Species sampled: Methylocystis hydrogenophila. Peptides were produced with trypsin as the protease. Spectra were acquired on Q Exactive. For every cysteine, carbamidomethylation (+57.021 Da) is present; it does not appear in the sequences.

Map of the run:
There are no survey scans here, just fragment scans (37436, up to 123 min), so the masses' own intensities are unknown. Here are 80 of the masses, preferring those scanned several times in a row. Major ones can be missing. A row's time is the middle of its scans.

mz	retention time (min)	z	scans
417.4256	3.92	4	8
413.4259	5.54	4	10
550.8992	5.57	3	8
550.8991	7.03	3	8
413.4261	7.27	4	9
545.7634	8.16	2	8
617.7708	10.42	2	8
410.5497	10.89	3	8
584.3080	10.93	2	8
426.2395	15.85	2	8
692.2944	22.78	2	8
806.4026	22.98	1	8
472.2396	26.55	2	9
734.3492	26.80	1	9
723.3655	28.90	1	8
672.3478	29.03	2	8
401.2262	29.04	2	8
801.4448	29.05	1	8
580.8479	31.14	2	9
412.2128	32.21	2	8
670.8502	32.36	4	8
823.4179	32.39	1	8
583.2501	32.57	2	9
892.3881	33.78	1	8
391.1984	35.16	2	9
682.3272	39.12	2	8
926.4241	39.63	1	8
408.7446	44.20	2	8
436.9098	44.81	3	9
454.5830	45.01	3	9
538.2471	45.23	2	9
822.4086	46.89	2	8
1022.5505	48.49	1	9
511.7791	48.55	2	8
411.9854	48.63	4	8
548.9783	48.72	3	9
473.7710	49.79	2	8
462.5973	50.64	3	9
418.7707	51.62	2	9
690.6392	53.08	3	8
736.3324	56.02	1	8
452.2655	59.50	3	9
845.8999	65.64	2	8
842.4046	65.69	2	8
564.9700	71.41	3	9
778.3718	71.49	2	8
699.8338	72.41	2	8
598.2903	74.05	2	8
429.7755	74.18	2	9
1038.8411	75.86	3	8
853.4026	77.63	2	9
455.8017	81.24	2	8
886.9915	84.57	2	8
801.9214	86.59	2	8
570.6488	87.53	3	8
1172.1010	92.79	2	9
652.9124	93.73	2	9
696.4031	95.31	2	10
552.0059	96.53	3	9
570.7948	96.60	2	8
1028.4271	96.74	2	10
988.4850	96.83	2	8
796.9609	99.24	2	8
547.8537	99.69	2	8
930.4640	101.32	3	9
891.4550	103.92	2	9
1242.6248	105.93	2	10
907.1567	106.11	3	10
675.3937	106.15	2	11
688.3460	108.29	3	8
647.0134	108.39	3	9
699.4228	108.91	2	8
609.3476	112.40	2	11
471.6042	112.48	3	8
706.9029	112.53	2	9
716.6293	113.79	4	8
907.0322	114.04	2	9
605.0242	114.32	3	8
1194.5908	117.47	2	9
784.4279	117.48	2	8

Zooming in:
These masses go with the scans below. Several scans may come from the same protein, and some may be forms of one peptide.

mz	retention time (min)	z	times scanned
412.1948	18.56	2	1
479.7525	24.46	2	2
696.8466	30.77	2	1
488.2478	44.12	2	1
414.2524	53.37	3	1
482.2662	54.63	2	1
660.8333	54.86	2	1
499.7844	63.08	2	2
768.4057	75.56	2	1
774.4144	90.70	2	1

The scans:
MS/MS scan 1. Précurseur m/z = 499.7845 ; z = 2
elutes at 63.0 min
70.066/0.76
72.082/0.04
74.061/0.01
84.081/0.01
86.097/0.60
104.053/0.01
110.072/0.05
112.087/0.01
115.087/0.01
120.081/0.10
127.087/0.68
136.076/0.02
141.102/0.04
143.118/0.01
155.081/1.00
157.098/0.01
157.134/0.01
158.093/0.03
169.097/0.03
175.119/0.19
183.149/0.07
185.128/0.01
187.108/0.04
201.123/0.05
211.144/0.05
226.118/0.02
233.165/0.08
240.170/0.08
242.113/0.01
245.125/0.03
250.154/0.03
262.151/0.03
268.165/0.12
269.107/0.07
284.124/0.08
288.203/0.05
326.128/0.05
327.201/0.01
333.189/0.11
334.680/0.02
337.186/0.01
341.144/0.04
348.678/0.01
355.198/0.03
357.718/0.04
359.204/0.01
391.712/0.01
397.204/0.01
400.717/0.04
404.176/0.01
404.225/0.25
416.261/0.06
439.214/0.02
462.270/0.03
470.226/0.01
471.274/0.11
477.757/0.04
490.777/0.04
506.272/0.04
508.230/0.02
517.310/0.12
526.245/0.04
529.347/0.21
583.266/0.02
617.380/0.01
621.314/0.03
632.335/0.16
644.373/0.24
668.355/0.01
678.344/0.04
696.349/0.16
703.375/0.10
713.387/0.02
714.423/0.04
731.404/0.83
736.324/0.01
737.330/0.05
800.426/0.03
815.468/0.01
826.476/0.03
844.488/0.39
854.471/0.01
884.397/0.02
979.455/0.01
Candidate: no confident match
Some peaks fit a peptide that may have been co-isolated: MHGISLGPADLAASR (3+), giving y1 175.119, y2 262.151, b2 269.107, b3 326.128, y3 333.189, y4 404.225, b4 439.214, y5 517.310, b5 526.245, y6 632.335, b7 696.349, y7 703.375, y8 800.426

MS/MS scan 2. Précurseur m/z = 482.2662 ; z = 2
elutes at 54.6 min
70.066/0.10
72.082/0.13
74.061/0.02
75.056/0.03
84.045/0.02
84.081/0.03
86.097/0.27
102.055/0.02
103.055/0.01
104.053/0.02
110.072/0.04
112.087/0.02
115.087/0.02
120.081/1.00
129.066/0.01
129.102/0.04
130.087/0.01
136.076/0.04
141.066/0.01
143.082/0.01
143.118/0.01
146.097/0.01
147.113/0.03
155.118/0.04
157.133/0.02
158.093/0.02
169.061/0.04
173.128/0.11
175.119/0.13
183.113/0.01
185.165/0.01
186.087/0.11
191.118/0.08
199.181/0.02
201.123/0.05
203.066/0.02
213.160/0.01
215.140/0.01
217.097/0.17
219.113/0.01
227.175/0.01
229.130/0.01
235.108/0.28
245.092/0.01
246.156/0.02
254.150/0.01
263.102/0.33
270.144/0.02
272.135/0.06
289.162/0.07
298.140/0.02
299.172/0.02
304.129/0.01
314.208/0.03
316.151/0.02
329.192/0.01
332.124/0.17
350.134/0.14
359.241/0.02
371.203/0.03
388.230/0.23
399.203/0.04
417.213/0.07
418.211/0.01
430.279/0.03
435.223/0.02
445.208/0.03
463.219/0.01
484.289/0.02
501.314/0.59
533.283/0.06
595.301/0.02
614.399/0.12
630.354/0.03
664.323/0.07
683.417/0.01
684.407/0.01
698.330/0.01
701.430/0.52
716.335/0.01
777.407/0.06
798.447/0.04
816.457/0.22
Candidate: FDSILVNR
Reliability: 0.99
Annotated peaks:
mz,ion
72.082,Imm-V
86.097,Imm-L/I
112.087,Imm-R-NH3
120.081,Imm-F
158.093,y1-NH3
173.128,int(SI-CO)
175.119,y1
183.113,int(SI-H2O)
185.165,int(LV-CO)
199.181,int(IL-CO)
201.123,int(SI)
203.066,int(DS)
213.160,int(LV)
227.175,int(IL)
235.108,a2
245.092,b2-H2O
263.102,b2
272.135,y2-NH3
289.162,y2
298.140,int(DSI-H2O)
314.208,int(SIL)
316.151,int(DSI)
332.124,b3-H2O
350.134,b3
371.203,y3-NH3
388.230,y3
435.223,a4
445.208,b4-H2O
463.219,b4
484.289,y4-NH3
501.314,y4
614.399,y5
683.417,y6-H2O
684.407,y6-NH3
701.430,y6
798.447,y7-H2O
816.457,y7
Likely interfering peptide: GQIMGFGPR (2+), giving b2 186.087, b3 299.172, y3 329.192, y5 533.283, y6 664.323, y7 777.407

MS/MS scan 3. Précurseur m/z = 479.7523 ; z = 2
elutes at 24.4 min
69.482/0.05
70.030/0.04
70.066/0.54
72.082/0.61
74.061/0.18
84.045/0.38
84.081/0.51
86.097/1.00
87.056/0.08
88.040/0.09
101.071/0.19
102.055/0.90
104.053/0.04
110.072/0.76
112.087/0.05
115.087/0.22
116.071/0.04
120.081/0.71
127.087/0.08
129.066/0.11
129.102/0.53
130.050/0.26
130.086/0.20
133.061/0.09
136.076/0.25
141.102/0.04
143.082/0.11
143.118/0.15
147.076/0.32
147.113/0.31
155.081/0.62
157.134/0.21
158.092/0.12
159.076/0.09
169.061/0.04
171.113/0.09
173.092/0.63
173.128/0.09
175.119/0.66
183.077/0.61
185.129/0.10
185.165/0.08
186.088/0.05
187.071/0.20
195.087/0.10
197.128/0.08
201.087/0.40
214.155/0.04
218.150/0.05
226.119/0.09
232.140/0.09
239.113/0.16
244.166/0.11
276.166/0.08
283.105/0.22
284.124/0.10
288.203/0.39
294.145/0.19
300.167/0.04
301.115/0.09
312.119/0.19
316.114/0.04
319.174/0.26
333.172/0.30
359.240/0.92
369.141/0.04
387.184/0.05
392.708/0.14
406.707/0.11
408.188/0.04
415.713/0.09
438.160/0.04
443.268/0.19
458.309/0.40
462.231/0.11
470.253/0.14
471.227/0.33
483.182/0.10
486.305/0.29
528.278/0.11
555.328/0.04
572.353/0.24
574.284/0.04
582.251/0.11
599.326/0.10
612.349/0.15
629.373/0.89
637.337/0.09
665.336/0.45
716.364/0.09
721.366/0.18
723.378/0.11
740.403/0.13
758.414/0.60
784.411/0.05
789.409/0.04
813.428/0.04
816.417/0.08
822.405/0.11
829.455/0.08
Candidate: EAEGNVALR
Reliability: 0.99
Annotated peaks:
mz,ion
72.082,Imm-V
84.045,Imm-E-H2O
86.097,Imm-L/I
87.056,Imm-N
102.055,a1
112.087,Imm-R-NH3
143.118,int(VA-CO)
157.134,int(AL-CO)
158.092,y1-NH3
159.076,int(EG-CO)
169.061,int(EG-H2O)
171.113,int(VA)
173.092,a2
175.119,y1
183.077,b2-H2O
185.129,int(AL)
187.071,int(EG)
201.087,b2
283.105,int(EGN-H2O)
288.203,y2
301.115,int(EGN)
312.119,b3-H2O
359.240,y3
369.141,b4-H2O
458.309,y4
483.182,b5-H2O
555.328,y5-NH3
572.353,y5
582.251,b6-H2O
612.349,y6-NH3
629.373,y6
740.403,y7-H2O
758.414,y7
829.455,y8

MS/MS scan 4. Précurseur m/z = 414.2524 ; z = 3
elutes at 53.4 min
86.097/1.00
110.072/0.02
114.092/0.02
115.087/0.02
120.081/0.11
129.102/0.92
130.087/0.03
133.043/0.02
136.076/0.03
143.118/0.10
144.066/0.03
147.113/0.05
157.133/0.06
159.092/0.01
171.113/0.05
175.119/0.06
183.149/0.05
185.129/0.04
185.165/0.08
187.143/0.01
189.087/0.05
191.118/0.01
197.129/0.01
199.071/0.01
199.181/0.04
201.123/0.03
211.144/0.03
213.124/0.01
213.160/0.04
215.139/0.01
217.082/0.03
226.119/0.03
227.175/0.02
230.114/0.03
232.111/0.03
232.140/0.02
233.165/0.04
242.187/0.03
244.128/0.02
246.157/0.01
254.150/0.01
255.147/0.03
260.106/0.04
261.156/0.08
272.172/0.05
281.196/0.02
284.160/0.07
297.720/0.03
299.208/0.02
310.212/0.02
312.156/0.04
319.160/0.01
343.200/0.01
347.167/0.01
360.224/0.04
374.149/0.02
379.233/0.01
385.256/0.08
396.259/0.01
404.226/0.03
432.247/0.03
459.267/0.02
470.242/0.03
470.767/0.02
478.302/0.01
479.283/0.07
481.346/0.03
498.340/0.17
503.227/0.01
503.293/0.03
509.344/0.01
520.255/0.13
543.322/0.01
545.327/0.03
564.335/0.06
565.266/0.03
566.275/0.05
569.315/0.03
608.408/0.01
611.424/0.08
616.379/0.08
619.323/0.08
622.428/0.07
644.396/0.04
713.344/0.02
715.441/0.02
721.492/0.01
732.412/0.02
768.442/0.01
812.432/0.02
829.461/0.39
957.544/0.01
Candidate: IGLKPIVCVNK
Reliability: 0.99
Annotated peaks:
mz,ion
86.097,Imm-L/I
129.102,y1-H2O
130.087,y1-NH3
133.043,Imm-C(cam)
143.118,a2
147.113,y1
171.113,b2
183.149,int(PI-CO)
185.165,int(IV-CO)
211.144,int(PI)
213.160,int(IV)
232.111,int(VC-CO)
242.187,int(LK)
244.128,y2-NH3
260.106,int(VC)
261.156,y2
299.208,int(GLK)
310.212,int(PIV)
343.200,y3-NH3
360.224,y3
374.149,int(CVN)
396.259,int(GLKP)
470.242,int(PIVC)
470.767,y8-NH3 2+
479.283,y8 2+
481.346,a5
503.227,y4-NH3
509.344,b5
520.255,y4
564.335,y10 2+
569.315,int(PIVCV)
619.323,y5
622.428,b6
721.492,b7
732.412,y6
812.432,y7-NH3
829.461,y7

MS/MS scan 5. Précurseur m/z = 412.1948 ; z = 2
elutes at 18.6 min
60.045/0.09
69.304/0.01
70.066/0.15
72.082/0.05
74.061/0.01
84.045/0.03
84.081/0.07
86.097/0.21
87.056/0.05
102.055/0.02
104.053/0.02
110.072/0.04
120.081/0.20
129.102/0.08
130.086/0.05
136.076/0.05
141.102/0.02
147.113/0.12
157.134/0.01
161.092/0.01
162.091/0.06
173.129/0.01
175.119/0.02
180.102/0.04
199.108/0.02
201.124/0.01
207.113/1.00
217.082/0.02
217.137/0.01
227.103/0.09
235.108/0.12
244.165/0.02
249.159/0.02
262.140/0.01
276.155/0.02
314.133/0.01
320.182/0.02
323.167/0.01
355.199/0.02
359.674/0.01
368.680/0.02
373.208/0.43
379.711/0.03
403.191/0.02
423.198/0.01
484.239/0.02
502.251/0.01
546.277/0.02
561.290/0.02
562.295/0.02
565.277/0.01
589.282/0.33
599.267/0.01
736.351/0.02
Candidate: SFSEPEK
Reliability: 0.99
Annotated peaks:
mz,ion
60.045,a1
70.066,Imm-P
84.045,Imm-E-H2O
84.081,Imm-K-NH3
102.055,Imm-E
120.081,Imm-F
129.102,y1-H2O
130.086,y1-NH3
147.113,y1
199.108,int(EP-CO)
207.113,a2
217.082,int(SE)
227.103,int(EP)
235.108,b2
276.155,y2
314.133,int(SEP)
355.199,y3-H2O
359.674,y6-H2O 2+
368.680,y6 2+
373.208,y3
403.191,precursor-H2O 2+
484.239,y4-H2O
502.251,y4
589.282,y5
736.351,y6

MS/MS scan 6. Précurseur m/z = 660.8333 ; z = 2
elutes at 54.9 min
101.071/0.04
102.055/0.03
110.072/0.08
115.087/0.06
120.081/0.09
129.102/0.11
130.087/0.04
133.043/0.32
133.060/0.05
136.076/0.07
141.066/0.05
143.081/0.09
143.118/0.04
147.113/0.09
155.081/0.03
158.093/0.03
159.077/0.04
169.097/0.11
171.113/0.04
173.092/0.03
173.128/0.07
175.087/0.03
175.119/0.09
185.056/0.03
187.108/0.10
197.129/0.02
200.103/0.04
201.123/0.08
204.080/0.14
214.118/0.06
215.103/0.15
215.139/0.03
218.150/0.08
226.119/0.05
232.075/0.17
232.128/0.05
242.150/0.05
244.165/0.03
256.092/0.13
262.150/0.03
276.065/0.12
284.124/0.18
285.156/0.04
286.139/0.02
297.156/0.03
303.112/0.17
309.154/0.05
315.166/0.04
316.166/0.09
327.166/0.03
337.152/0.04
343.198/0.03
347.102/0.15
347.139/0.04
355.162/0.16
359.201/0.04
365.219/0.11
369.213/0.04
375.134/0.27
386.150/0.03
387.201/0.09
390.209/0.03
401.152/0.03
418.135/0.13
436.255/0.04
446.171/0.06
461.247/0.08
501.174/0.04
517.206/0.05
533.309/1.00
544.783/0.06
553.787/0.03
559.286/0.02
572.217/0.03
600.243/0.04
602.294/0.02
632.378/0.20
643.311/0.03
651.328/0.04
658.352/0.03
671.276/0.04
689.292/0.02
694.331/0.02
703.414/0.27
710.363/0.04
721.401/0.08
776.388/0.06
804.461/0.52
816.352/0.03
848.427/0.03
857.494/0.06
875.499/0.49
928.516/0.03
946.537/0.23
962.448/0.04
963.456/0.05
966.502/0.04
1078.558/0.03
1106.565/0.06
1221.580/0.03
Candidate: VDCAATAVPAFAK
Reliability: 0.99
Annotated peaks:
mz,ion
115.087,int(AA-CO)
120.081,Imm-F
129.102,y1-H2O
130.087,y1-NH3
133.043,Imm-C(cam)
143.081,int(AA)
143.118,int(AV-CO)
147.113,y1
155.081,int(AT-H2O)
169.097,int(PA)
171.113,int(AV)
173.092,int(AT)
187.108,a2
197.129,int(VP)
201.123,y2-NH3
204.080,int(CA-CO)
215.103,b2
218.150,y2
232.075,int(CA)
276.065,int(DC)
303.112,int(CAA)
315.166,int(AATA)
316.166,int(PAF)
343.198,int(ATAV)
347.102,int(DCA)
347.139,a3
365.219,y3
369.213,int(TAVP)
375.134,b3
387.201,int(PAFA)
436.255,y4
446.171,b4
517.206,b5
533.309,y5
544.783,y11-H2O 2+
553.787,y11 2+
600.243,b6-H2O
602.294,y12-H2O 2+
632.378,y6
671.276,b7-H2O
689.292,b7
703.414,y7
804.461,y8
857.494,y9-H2O
875.499,y9
946.537,y10
1106.565,y11

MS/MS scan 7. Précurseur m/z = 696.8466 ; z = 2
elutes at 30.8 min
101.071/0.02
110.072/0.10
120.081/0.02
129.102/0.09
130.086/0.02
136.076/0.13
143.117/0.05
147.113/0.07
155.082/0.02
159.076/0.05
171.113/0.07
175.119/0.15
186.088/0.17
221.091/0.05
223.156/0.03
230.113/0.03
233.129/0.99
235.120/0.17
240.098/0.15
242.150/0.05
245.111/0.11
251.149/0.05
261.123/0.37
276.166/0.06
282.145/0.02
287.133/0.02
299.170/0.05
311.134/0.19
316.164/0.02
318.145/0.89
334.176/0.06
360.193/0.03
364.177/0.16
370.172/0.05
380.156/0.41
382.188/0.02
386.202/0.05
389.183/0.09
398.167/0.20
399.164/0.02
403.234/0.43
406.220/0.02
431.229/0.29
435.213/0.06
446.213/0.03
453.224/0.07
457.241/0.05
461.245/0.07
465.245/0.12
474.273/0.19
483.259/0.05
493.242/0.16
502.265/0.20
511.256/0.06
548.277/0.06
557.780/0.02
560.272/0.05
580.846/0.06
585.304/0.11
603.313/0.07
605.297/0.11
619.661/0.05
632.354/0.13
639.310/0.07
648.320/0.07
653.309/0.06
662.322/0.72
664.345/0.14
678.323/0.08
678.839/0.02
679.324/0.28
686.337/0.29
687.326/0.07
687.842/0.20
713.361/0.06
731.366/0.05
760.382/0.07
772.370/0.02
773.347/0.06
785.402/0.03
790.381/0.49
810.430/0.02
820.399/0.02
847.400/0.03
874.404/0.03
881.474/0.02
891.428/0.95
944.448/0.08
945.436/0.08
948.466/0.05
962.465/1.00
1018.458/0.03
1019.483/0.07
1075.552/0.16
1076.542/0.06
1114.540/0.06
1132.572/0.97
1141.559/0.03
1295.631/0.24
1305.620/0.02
Candidate: PYGLATQGGSGQTR
Reliability: 0.99
Annotated peaks:
mz,ion
101.071,Imm-Q
136.076,Imm-Y
143.117,int(GL-CO)
171.113,int(GL)
175.119,y1
186.088,int(QG)
221.091,int(YG)
230.113,int(TQ)
233.129,a2
242.150,int(GLA)
261.123,b2
276.166,y2
287.133,int(TQG)
318.145,b3
334.176,int(YGL)
403.234,a4
431.229,b4
446.213,y9 2+
461.245,y4
474.273,a5
502.265,b5
548.277,y5
557.780,y12-H2O 2+
585.304,b6-H2O
603.313,b6
605.297,y6
639.310,y13-H2O 2+
648.320,y13 2+
662.322,y7
687.842,precursor-H2O 2+
713.361,b7-H2O
731.366,b7
772.370,y8-H2O
773.347,y8-NH3
790.381,y8
874.404,y9-NH3
891.428,y9
944.448,y10-H2O
945.436,y10-NH3
962.465,y10
1075.552,y11
1132.572,y12
1295.631,y13

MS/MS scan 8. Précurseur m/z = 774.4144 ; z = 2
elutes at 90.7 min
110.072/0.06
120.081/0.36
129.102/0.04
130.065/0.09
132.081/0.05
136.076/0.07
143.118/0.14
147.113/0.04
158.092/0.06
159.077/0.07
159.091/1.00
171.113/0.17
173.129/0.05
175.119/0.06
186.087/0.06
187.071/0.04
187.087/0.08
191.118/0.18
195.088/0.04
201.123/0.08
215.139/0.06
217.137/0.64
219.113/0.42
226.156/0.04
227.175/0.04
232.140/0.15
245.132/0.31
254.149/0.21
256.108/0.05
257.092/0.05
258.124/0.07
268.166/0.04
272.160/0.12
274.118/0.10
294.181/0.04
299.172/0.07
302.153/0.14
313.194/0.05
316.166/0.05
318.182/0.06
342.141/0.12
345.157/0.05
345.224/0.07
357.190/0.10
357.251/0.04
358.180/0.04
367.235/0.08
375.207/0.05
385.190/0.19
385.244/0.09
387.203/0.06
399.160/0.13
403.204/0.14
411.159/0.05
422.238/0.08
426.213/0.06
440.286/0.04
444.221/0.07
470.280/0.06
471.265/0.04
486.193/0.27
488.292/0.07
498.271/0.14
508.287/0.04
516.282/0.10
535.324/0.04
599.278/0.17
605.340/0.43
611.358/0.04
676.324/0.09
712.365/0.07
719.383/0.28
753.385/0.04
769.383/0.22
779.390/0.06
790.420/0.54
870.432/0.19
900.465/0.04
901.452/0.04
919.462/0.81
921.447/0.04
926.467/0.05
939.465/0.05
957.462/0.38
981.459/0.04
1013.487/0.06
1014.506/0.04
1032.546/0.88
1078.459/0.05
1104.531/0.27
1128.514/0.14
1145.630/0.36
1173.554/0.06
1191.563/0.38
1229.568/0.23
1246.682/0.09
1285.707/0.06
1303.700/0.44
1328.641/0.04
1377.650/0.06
Candidate: MLGTLLEANPYLGR
Reliability: 0.99
Annotated peaks:
mz,ion
136.076,Imm-Y
143.118,int(LG-CO)
158.092,y1-NH3
159.077,int(GT)
171.113,int(LG)
175.119,y1
186.087,int(AN)
215.139,int(TL)
217.137,a2
227.175,int(LL)
232.140,y2
245.132,b2
254.149,int(LGT-H2O)
272.160,int(LGT)
302.153,b3
345.224,y3
375.207,a4
385.190,b4-H2O
385.244,int(LGTL)
387.203,y7-NH3 2+
403.204,b4
488.292,a5
498.271,b5-H2O
508.287,y4
516.282,b5
605.340,y5
611.358,b6-H2O
719.383,y6
790.420,y7
901.452,y8-H2O
919.462,y8
926.467,b9-NH3
1032.546,y9
1145.630,y10
1246.682,y11
1303.700,y12

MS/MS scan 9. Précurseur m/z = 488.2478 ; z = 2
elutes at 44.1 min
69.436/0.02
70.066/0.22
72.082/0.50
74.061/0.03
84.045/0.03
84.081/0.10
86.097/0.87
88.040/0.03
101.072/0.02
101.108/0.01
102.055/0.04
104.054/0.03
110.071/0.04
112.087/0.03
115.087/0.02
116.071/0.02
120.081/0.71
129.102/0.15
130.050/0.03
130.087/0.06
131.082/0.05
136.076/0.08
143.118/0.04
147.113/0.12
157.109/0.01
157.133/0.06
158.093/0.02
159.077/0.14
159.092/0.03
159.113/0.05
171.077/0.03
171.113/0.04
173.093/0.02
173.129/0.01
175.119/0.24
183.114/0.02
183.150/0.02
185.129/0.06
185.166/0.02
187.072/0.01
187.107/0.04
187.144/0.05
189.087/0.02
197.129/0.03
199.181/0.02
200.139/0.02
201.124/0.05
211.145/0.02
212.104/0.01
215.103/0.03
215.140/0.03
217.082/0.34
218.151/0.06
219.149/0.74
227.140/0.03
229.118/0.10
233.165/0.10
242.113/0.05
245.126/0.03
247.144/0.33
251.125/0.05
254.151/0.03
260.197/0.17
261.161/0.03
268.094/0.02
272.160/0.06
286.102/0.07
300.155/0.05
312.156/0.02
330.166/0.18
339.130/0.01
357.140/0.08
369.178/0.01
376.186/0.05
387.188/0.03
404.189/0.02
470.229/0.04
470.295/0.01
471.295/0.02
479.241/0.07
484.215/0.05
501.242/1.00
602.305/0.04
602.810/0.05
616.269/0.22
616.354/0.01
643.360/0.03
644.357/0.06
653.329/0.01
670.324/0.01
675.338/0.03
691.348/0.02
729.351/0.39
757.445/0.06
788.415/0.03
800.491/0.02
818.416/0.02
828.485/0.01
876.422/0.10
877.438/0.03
Candidate: VFLDPNDR
Reliability: 0.99
Annotated peaks:
mz,ion
70.066,Imm-P
72.082,Imm-V
86.097,Imm-L/I
88.040,Imm-D
112.087,Imm-R-NH3
120.081,Imm-F
157.109,y1-H2O
158.093,y1-NH3
175.119,y1
201.124,int(LD-CO)
212.104,int(PN)
219.149,a2
229.118,int(LD)
233.165,int(FL-CO)
247.144,b2
251.125,y4 2+
261.161,int(FL)
376.186,int(FLD)
404.189,y3
479.241,precursor-H2O 2+
484.215,y4-NH3
501.242,y4
616.269,y5
729.351,y6
876.422,y7

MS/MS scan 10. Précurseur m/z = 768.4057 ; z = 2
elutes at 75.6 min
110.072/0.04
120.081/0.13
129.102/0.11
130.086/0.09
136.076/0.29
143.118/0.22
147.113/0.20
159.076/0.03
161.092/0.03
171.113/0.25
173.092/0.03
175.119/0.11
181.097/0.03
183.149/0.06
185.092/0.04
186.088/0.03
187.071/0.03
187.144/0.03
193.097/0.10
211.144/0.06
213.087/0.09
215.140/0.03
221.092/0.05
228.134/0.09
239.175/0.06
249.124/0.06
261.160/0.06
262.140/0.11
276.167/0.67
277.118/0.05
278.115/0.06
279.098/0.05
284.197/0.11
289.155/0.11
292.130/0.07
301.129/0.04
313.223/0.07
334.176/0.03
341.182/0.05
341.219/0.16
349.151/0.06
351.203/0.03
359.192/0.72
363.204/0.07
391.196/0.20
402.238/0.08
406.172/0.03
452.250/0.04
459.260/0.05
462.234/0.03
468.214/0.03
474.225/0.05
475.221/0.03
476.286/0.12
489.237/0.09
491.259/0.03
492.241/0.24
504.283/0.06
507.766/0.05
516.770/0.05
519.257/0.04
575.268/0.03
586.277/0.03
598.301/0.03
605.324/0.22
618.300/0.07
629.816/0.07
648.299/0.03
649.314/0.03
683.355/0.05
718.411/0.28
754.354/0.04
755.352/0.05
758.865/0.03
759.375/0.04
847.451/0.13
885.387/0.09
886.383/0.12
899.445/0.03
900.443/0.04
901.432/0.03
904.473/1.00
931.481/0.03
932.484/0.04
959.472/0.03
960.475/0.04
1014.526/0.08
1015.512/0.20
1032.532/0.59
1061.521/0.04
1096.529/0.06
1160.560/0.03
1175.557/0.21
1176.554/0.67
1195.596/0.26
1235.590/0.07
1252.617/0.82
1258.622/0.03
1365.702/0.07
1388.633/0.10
Candidate: GLIGYQGELLTDTR
Reliability: 0.99
Annotated peaks:
mz,ion
136.076,Imm-Y
143.118,a2
159.076,int(GE-CO)
171.113,b2
175.119,y1
186.088,int(QG)
187.071,int(GE)
187.144,int(LT-CO)
193.097,int(GY-CO)
215.140,int(LT)
221.092,int(GY)
276.167,y2
284.197,b3
292.130,int(YQ)
313.223,a4
334.176,int(IGY)
341.219,b4
349.151,int(GYQ)
391.196,y3
406.172,int(GYQG)
462.234,int(IGYQ)
476.286,a5
492.241,y4
504.283,b5
507.766,y9-H2O 2+
516.770,y9 2+
598.301,y10 2+
605.324,y5
618.300,y11-NH3 2+
683.355,y12 2+
718.411,y6
847.451,y7
904.473,y8
931.481,b9
932.484,b9 M+1
1014.526,y9-H2O
1015.512,y9-NH3
1032.532,y9
1195.596,y10
1235.590,y11-NH3
1252.617,y11
1365.702,y12

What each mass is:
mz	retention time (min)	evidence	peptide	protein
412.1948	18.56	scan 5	SFSEPEK	Exo-alpha-sialidase (A0ABX6EJK3)
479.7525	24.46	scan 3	EAEGNVALR	typA
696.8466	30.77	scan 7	PYGLATQGGSGQTR	RluA family pseudouridine synthase (A0ABX6EFX8)
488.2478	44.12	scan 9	VFLDPNDR	typA
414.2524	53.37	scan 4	IGLKPIVCVNK	typA
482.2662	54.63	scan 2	FDSILVNR	Exo-alpha-sialidase (A0ABX6EJK3)
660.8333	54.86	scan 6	VDCAATAVPAFAK	Exo-alpha-sialidase (A0ABX6EJK3)
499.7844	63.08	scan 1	not assigned	-
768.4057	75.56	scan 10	GLIGYQGELLTDTR	typA
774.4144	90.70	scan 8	MLGTLLEANPYLGR	typA

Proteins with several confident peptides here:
- Scans 2, 5 and 6: 3 peptides of Exo-alpha-sialidase (F7D13_11000, A0ABX6EJK3, Methylocystis rosea). These scans cover residues 57-69, 169-176 and 325-331 of its 429 residues.
- Scans 3, 4, 8, 9 and 10: 5 peptides of Large ribosomal subunit assembly factor BipA (typA, A0ABX6EGF6, Methylocystis rosea). These scans cover residues 117-127, 204-217, 336-344, 446-459 and 588-595 of its 606 residues.